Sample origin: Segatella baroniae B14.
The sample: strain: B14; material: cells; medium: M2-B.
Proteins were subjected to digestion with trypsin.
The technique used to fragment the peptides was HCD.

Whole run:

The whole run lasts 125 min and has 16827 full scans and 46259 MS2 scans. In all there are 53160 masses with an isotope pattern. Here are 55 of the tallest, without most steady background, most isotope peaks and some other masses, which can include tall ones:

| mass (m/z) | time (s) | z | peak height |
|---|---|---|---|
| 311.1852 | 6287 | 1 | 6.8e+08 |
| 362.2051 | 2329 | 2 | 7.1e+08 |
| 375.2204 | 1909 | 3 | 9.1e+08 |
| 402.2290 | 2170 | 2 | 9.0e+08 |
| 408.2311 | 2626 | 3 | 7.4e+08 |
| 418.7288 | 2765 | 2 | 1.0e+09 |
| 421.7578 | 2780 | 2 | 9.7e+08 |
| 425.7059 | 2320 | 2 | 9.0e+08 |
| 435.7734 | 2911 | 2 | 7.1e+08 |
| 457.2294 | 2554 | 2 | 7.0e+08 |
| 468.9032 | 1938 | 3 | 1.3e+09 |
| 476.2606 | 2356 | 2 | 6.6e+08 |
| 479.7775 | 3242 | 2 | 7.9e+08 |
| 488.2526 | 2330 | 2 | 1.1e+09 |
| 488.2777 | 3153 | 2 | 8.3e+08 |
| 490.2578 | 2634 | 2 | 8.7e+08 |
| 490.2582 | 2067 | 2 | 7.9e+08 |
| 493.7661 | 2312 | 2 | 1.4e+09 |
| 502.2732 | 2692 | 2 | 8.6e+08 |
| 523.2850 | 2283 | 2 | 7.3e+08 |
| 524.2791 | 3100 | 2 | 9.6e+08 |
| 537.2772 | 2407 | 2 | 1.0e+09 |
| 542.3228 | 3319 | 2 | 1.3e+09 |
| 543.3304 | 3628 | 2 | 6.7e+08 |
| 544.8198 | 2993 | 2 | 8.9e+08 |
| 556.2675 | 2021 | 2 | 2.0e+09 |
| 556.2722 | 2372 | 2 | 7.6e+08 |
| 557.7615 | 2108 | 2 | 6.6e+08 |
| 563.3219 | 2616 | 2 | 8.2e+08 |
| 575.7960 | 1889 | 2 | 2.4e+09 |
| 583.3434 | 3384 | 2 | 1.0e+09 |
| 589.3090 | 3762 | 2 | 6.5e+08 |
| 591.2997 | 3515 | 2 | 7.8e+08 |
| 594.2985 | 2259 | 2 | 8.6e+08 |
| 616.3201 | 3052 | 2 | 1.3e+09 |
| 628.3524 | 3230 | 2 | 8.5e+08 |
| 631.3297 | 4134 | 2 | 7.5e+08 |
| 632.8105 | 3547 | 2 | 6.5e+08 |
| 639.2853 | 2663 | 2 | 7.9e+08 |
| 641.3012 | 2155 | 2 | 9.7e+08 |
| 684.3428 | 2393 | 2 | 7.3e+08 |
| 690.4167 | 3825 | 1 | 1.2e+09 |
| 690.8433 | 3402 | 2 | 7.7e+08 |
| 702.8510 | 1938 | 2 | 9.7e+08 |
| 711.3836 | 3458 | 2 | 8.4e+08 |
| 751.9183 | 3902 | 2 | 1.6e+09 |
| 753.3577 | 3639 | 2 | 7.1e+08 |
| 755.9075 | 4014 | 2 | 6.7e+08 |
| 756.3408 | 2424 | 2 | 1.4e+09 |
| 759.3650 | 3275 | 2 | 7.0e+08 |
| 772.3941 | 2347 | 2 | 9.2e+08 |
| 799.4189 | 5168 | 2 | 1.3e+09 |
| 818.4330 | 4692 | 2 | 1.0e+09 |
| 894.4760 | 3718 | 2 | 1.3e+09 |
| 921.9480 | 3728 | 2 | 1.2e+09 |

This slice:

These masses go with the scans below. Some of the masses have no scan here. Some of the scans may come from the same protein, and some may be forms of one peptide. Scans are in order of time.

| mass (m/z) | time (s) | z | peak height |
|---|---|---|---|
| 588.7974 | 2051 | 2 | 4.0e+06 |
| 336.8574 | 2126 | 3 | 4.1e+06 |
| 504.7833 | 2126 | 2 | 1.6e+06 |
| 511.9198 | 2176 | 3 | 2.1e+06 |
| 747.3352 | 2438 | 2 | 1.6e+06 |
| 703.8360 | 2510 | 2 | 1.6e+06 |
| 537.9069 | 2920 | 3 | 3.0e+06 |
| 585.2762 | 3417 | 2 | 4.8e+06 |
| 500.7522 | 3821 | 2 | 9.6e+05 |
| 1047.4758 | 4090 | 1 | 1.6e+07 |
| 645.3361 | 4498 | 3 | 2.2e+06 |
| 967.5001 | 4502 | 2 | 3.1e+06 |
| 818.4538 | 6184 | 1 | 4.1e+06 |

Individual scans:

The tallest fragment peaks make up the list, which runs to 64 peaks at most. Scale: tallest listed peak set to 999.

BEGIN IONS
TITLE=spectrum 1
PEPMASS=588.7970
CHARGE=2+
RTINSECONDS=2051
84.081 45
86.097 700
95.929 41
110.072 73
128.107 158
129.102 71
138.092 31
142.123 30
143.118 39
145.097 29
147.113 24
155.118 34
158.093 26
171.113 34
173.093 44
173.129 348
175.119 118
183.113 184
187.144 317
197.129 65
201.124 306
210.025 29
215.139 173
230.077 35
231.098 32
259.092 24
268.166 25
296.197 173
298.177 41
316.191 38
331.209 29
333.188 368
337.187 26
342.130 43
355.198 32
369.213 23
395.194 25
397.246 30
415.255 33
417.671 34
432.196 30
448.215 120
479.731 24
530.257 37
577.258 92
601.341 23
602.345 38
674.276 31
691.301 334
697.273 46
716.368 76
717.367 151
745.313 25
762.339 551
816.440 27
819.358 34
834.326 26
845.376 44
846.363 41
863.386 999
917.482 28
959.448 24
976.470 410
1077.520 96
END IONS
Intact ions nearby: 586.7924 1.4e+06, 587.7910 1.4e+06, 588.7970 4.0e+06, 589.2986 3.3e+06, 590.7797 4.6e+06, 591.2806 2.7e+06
Assignment: VTITANEDGTR
Estimated confidence: 0.99
Alternatives: none close
Fragment assignments:
m/z 175.119: y1
m/z 333.188: y3
m/z 448.215: y4
m/z 577.258: y5
m/z 691.301: y6
m/z 762.339: y7
m/z 863.386: y8
m/z 432.196: y8 2+
m/z 976.470: y9
m/z 1077.520: y10
m/z 201.124: b2
m/z 415.255: b4
m/z 158.093: y1-NH3
m/z 674.276: y6-NH3
m/z 745.313: y7-NH3
m/z 845.376: y8-H2O
m/z 846.363: y8-NH3
m/z 959.448: y9-NH3
m/z 479.731: y9-H2O 2+
m/z 530.257: y10-H2O 2+
m/z 183.113: b2-H2O
m/z 296.197: b3-H2O
m/z 397.246: b4-H2O
m/z 173.129: a2
m/z 145.097: TA-CO internal
m/z 173.093: TA internal
m/z 187.144: TI-CO internal
m/z 197.129: TI-H2O internal
m/z 215.139: TI internal
m/z 86.097: imm L/I

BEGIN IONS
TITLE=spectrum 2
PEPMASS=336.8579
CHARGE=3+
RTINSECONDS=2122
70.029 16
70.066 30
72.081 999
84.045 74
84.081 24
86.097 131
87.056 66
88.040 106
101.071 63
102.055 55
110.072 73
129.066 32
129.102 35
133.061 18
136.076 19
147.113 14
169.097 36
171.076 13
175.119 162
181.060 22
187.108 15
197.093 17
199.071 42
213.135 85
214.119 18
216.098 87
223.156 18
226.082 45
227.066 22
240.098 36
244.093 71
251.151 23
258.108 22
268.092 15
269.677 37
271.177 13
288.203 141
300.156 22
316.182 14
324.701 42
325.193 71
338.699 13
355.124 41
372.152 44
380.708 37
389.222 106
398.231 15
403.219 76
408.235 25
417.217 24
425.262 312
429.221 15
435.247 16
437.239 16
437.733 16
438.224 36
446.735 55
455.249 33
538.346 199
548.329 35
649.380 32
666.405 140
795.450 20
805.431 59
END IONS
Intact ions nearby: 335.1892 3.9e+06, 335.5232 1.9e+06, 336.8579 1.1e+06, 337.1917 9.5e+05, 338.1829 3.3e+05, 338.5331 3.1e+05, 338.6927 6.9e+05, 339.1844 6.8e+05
Assignment: VNEQIHIR
Estimated confidence: 0.99
Alternatives: none close
Fragment assignments:
m/z 175.119: y1
m/z 288.203: y2
m/z 425.262: y3
m/z 213.135: y3 2+
m/z 538.346: y4
m/z 269.677: y4 2+
m/z 666.405: y5
m/z 795.450: y6
m/z 398.231: y6 2+
m/z 455.249: y7 2+
m/z 214.119: b2
m/z 271.177: y2-NH3
m/z 408.235: y3-NH3
m/z 649.380: y5-NH3
m/z 325.193: y5-NH3 2+
m/z 389.222: y6-H2O 2+
m/z 446.735: y7-NH3 2+
m/z 197.093: b2-NH3
m/z 216.098: NE-CO internal
m/z 223.156: IH-CO internal
m/z 226.082: NE-H2O internal
m/z 240.098: EQ-H2O internal
m/z 244.093: NE internal
m/z 251.151: IH internal
m/z 258.108: EQ internal
m/z 372.152: NEQ internal
m/z 72.081: imm V
m/z 84.045: imm E-H2O
m/z 86.097: imm L/I
m/z 87.056: imm N
m/z 101.071: imm Q
m/z 102.055: imm E
m/z 110.072: imm H

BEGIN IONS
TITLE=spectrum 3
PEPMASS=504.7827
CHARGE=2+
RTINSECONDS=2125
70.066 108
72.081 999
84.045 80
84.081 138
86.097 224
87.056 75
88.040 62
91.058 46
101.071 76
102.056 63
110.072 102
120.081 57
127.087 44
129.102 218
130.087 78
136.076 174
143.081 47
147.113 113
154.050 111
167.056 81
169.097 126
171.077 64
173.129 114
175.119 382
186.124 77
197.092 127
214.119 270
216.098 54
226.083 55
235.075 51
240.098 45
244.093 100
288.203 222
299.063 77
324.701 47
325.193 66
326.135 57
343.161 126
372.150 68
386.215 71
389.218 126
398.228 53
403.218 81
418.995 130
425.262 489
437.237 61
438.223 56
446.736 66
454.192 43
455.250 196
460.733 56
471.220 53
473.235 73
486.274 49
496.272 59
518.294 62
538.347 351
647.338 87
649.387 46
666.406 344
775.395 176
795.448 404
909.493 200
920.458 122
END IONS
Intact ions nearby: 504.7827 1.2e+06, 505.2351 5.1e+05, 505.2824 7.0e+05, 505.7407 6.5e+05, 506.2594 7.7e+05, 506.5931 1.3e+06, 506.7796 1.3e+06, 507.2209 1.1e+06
The same neutral mass as scan 2, in a different charge state and at about the same time. Shared peaks include that scan's y1, y2, y3, y4, y5, y6, y6 2+ and y7 2+.
Assignment: VNEQIHIR
Estimated confidence: 0.99
Alternatives: none close
Fragment assignments:
m/z 175.119: y1
m/z 288.203: y2
m/z 425.262: y3
m/z 538.347: y4
m/z 666.406: y5
m/z 795.448: y6
m/z 398.228: y6 2+
m/z 909.493: y7
m/z 455.250: y7 2+
m/z 214.119: b2
m/z 343.161: b3
m/z 471.220: b4
m/z 325.193: y5-NH3 2+
m/z 389.218: y6-H2O 2+
m/z 446.736: y7-NH3 2+
m/z 197.092: b2-NH3
m/z 326.135: b3-NH3
m/z 454.192: b4-NH3
m/z 186.124: a2
m/z 496.272: precursor-NH3 2+
m/z 216.098: NE-CO internal
m/z 226.083: NE-H2O internal
m/z 244.093: NE internal
m/z 372.150: NEQ internal
m/z 72.081: imm V
m/z 84.045: imm E-H2O
m/z 86.097: imm L/I
m/z 87.056: imm N
m/z 101.071: imm Q
m/z 102.056: imm E
m/z 110.072: imm H

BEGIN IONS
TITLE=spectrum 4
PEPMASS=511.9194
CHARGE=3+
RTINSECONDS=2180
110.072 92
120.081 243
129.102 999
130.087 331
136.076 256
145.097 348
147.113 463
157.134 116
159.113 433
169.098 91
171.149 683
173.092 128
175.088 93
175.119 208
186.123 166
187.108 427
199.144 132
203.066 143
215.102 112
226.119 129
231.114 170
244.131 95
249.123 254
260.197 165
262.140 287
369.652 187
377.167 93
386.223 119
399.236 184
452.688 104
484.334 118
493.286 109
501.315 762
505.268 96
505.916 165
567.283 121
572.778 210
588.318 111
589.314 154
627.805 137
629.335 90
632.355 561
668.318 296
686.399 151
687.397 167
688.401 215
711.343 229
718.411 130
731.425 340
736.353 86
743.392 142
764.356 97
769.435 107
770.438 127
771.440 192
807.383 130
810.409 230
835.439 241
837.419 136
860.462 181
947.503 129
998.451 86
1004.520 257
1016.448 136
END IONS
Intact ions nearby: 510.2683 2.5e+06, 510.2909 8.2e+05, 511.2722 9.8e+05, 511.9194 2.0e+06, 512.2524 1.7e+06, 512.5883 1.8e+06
Assignment: VVSDEGSEVMPTRK
Estimated confidence: 0.90
Alternatives: none close
Fragment assignments:
m/z 147.113: y1
m/z 501.315: y4
m/z 632.355: y5
m/z 731.425: y6
m/z 860.462: y7
m/z 947.503: y8
m/z 1004.520: y9
m/z 567.283: y10 2+
m/z 668.318: y12 2+
m/z 199.144: b2
m/z 129.102: y1-H2O
m/z 130.087: y1-NH3
m/z 171.149: a2
m/z 505.916: precursor-H2O 3+

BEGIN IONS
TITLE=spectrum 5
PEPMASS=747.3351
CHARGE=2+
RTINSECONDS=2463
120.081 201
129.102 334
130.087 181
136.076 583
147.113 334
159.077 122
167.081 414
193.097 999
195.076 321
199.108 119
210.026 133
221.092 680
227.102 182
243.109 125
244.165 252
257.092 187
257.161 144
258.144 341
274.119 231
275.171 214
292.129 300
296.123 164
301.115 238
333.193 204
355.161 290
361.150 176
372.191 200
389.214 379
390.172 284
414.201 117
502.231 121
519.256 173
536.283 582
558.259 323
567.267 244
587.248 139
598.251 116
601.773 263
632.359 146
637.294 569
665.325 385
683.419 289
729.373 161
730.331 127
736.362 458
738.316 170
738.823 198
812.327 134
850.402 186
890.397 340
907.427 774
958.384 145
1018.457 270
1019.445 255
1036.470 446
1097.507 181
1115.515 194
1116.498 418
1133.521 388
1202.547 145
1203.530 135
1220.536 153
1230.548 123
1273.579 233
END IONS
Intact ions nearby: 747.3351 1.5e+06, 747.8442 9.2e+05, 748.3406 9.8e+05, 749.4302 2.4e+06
Assignment: no peptide assigned

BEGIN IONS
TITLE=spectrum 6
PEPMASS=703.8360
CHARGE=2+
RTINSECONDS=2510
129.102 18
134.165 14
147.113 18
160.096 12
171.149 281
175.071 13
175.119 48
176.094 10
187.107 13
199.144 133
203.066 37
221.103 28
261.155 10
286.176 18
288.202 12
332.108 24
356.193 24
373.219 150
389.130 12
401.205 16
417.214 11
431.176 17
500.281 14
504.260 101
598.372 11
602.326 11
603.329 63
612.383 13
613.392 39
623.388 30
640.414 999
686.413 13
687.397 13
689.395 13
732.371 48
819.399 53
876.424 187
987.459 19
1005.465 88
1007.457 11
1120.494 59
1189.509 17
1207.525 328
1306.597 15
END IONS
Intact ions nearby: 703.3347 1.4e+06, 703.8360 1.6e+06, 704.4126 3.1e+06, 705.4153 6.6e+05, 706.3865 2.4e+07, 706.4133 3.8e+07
Assignment: VVSDEGSEVMPTR as its M+1 isotope
Estimated confidence: 0.99
Alternatives: none close
Fragment assignments:
m/z 175.119: y1
m/z 373.219: y3
m/z 504.260: y4
m/z 603.329: y5
m/z 732.371: y6
m/z 819.399: y7
m/z 876.424: y8
m/z 1005.465: y9
m/z 1120.494: y10
m/z 1207.525: y11
m/z 1306.597: y12
m/z 199.144: b2
m/z 286.176: b3
m/z 401.205: b4
m/z 356.193: y3-NH3
m/z 987.459: y9-H2O
m/z 1189.509: y11-H2O
m/z 171.149: a2
m/z 175.071: SD-CO internal
m/z 187.107: VS internal
m/z 203.066: SD internal
m/z 332.108: SDE internal
m/z 389.130: SDEG internal
m/z 431.176: VSDE internal

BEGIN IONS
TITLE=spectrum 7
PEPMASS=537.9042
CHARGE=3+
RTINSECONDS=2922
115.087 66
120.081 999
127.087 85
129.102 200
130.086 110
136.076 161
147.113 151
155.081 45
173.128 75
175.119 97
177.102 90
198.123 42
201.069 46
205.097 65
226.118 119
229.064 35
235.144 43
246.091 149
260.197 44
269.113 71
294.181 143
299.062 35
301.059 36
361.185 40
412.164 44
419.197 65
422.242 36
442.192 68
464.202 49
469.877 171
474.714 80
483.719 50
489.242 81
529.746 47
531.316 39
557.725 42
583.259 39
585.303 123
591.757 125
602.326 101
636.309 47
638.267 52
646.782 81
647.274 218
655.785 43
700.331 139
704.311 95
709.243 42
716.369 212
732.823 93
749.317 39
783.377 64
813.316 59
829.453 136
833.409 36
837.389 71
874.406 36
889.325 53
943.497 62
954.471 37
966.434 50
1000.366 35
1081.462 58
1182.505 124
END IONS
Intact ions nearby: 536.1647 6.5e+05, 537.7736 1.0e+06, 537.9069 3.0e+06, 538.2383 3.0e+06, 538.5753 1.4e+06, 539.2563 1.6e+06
Assignment: FGPQTDEHDYQFK
Estimated confidence: 0.99
Alternatives: none close
Fragment assignments:
m/z 147.113: y1
m/z 294.181: y2
m/z 422.242: y3
m/z 585.303: y4
m/z 700.331: y5
m/z 837.389: y6
m/z 419.197: y6 2+
m/z 966.434: y7
m/z 483.719: y7 2+
m/z 1081.462: y8
m/z 1182.505: y9
m/z 591.757: y9 2+
m/z 655.785: y10 2+
m/z 704.311: y11 2+
m/z 469.877: y11 3+
m/z 732.823: y12 2+
m/z 205.097: b2
m/z 129.102: y1-H2O
m/z 130.086: y1-NH3
m/z 474.714: y7-H2O 2+
m/z 646.782: y10-H2O 2+
m/z 647.274: y10-NH3 2+
m/z 177.102: a2
m/z 127.087: GP-CO internal
m/z 155.081: GP internal
m/z 198.123: PQ-CO internal
m/z 226.118: PQ internal
m/z 442.192: PQTD internal
m/z 120.081: imm F
m/z 136.076: imm Y
Probable co-eluting peptide: MNINLQADR, charge 2, m/z 537.77; its peaks: y1 175.119, b2 246.091, y3 361.185, y4 489.242, y5 602.326, y6 716.369, y7 829.453, y8 943.497

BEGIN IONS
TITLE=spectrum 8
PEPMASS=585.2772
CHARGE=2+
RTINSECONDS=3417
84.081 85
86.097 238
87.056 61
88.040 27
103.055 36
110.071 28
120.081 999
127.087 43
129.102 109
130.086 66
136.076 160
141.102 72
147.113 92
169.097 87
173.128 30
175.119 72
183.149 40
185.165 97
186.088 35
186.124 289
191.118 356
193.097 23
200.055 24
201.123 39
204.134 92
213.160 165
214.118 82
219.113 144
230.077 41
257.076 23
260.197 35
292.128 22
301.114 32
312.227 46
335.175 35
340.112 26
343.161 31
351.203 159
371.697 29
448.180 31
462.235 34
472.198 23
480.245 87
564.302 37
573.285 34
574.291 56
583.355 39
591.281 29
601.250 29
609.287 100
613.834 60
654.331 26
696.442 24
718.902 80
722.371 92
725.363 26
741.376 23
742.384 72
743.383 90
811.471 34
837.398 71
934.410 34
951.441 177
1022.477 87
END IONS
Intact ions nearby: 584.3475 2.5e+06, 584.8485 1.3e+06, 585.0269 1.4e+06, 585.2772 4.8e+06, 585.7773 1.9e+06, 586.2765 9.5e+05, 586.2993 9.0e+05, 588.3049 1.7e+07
Assignment: FANDLEEFGK
Estimated confidence: 0.99
Alternatives: none close
Fragment assignments:
m/z 147.113: y1
m/z 204.134: y2
m/z 351.203: y3
m/z 480.245: y4
m/z 609.287: y5
m/z 722.371: y6
m/z 837.398: y7
m/z 951.441: y8
m/z 1022.477: y9
m/z 219.113: b2
m/z 448.180: b4
m/z 129.102: y1-H2O
m/z 130.086: y1-NH3
m/z 186.124: y2-H2O
m/z 462.235: y4-H2O
m/z 591.281: y5-H2O
m/z 934.410: y8-NH3
m/z 191.118: a2
m/z 186.088: AN internal
m/z 230.077: ND internal
m/z 301.114: AND internal
m/z 343.161: NDL internal
m/z 84.081: imm K-NH3
m/z 86.097: imm L/I
m/z 87.056: imm N
m/z 88.040: imm D
m/z 120.081: imm F

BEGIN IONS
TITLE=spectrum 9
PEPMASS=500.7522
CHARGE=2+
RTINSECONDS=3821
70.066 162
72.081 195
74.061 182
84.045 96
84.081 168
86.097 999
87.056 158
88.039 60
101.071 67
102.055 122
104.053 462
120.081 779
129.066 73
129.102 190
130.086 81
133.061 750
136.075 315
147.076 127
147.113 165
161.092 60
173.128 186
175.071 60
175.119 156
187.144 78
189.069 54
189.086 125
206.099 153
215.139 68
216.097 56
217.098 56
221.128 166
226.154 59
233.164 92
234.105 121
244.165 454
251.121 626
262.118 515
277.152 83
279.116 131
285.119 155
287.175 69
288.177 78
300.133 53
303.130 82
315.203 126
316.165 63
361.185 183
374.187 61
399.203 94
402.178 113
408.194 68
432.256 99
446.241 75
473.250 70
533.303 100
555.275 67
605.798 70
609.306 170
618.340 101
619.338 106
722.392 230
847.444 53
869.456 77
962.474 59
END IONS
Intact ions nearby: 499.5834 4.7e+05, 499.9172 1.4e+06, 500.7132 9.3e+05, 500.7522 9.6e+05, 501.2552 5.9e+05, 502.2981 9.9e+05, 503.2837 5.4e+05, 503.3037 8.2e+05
Assignment: MFLYMAPK
Estimated confidence: 0.99
Alternatives: none close
Fragment assignments:
m/z 147.113: y1
m/z 244.165: y2
m/z 315.203: y3
m/z 446.241: y4
m/z 609.306: y5
m/z 722.392: y6
m/z 869.456: y7
m/z 279.116: b2
m/z 129.102: y1-H2O
m/z 130.086: y1-NH3
m/z 226.154: y2-H2O
m/z 374.187: b3-H2O
m/z 251.121: a2
m/z 277.152: LY internal
m/z 408.194: LYM internal
m/z 70.066: imm P
m/z 84.081: imm K-NH3
m/z 86.097: imm L/I
m/z 104.053: imm M
m/z 120.081: imm F
m/z 136.075: imm Y

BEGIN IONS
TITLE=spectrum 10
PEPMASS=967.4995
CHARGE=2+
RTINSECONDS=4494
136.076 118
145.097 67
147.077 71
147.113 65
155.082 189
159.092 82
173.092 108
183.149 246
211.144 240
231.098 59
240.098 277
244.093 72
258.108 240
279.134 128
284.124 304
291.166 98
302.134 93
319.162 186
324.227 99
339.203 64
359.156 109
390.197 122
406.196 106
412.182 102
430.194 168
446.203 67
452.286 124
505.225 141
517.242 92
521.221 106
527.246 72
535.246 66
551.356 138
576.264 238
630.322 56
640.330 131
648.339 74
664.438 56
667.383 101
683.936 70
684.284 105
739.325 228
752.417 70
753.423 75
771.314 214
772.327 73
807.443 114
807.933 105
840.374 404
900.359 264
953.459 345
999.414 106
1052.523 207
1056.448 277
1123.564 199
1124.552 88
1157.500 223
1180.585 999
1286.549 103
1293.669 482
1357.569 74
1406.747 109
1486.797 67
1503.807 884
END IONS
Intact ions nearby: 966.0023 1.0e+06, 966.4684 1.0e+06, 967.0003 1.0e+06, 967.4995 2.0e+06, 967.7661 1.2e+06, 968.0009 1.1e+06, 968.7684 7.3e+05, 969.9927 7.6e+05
Assignment: ATEQPIIGAVITYADNEK as its M+1 isotope
Estimated confidence: 0.99
Alternatives: none close
Fragment assignments:
m/z 147.113: y1
m/z 390.197: y3
m/z 505.225: y4
m/z 576.264: y5
m/z 739.325: y6
m/z 840.374: y7
m/z 953.459: y8
m/z 1052.523: y9
m/z 1123.564: y10
m/z 1180.585: y11
m/z 1293.669: y12
m/z 1406.747: y13
m/z 1503.807: y14
m/z 173.092: b2
m/z 302.134: b3
m/z 430.194: b4
m/z 527.246: b5
m/z 640.330: b6
m/z 155.082: b2-H2O
m/z 284.124: b3-H2O
m/z 412.182: b4-H2O
m/z 145.097: a2
m/z 183.149: PI-CO internal
m/z 211.144: PI internal
m/z 231.098: TE internal
m/z 240.098: EQ-H2O internal
m/z 244.093: NE internal
m/z 258.108: EQ internal
m/z 324.227: PII internal
m/z 339.203: QPI internal
m/z 359.156: TEQ internal
m/z 452.286: QPII internal
m/z 551.356: PIIGAV internal
m/z 136.076: imm Y

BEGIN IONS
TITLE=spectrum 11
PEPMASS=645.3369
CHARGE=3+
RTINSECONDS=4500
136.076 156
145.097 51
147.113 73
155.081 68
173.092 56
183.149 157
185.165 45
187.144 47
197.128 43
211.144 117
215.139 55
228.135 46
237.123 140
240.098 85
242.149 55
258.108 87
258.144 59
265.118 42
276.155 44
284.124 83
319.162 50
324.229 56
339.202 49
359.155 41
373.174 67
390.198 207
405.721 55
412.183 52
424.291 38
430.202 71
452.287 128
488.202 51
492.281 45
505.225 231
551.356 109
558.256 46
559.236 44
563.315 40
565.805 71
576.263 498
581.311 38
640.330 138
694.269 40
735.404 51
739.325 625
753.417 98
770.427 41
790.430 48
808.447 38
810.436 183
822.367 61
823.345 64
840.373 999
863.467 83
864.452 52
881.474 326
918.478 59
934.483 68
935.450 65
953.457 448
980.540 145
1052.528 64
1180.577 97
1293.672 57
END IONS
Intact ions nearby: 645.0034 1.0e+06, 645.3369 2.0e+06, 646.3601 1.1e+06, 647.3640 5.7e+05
Assignment: ATEQPIIGAVITYADNEK as its M+1 isotope
Estimated confidence: 0.99
Alternatives: none close
Fragment assignments:
m/z 147.113: y1
m/z 276.155: y2
m/z 390.198: y3
m/z 505.225: y4
m/z 576.263: y5
m/z 739.325: y6
m/z 840.373: y7
m/z 953.457: y8
m/z 1052.528: y9
m/z 1180.577: y11
m/z 1293.672: y12
m/z 173.092: b2
m/z 640.330: b6
m/z 753.417: b7
m/z 810.436: b8
m/z 881.474: b9
m/z 980.540: b10
m/z 258.144: y2-H2O
m/z 373.174: y3-NH3
m/z 488.202: y4-NH3
m/z 558.256: y5-H2O
m/z 559.236: y5-NH3
m/z 822.367: y7-H2O
m/z 823.345: y7-NH3
m/z 935.450: y8-H2O
m/z 155.081: b2-H2O
m/z 284.124: b3-H2O
m/z 412.183: b4-H2O
m/z 735.404: b7-H2O
m/z 863.467: b9-H2O
m/z 864.452: b9-NH3
m/z 145.097: a2
m/z 183.149: PI-CO internal
m/z 187.144: IT-CO internal
m/z 197.128: IT-H2O internal
m/z 211.144: PI internal
m/z 215.139: IT internal
m/z 228.135: GAV internal
m/z 237.123: TY-CO internal
m/z 240.098: EQ-H2O internal
m/z 242.149: IGA internal
m/z 258.108: EQ internal
m/z 265.118: TY internal
m/z 324.229: PII internal
m/z 339.202: QPI internal
m/z 359.155: TEQ internal
m/z 452.287: QPII internal
m/z 551.356: PIIGAV internal
m/z 136.076: imm Y

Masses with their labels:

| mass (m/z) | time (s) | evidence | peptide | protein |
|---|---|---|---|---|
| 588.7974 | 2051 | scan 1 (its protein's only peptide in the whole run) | VTITANEDGTR | tRNA threonylcarbamoyladenosine biosynthesis protein TsaE (D8DVT7) (rests on one peptide) |
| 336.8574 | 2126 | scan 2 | VNEQIHIR | infC |
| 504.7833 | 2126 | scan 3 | VNEQIHIR | infC |
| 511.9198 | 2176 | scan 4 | VVSDEGSEVMPTRK | infC |
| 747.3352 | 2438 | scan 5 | no label | - |
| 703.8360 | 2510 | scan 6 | VVSDEGSEVMPTR as its M+1 isotope | infC |
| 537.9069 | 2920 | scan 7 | FGPQTDEHDYQFK | infC |
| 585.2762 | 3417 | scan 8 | FANDLEEFGK | infC |
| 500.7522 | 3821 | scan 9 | MFLYMAPK | infC |
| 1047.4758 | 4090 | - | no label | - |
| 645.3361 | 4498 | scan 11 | ATEQPIIGAVITYADNEK as its M+1 isotope | Putative TonB-dependent outer membrane receptor protein (D8E003) |
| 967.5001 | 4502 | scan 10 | ATEQPIIGAVITYADNEK as its M+1 isotope | Putative TonB-dependent outer membrane receptor protein (D8E003) |
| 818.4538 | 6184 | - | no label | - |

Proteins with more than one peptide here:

- Scans 2, 3, 4, 6, 7, 8 and 9: 6 peptides of Translation initiation factor IF-3 (infC, D8DUN7, Segatella baroniae). These scans cover residues 15-22, 26-39, 96-108, 146-155 and 167-174 of its 208 residues.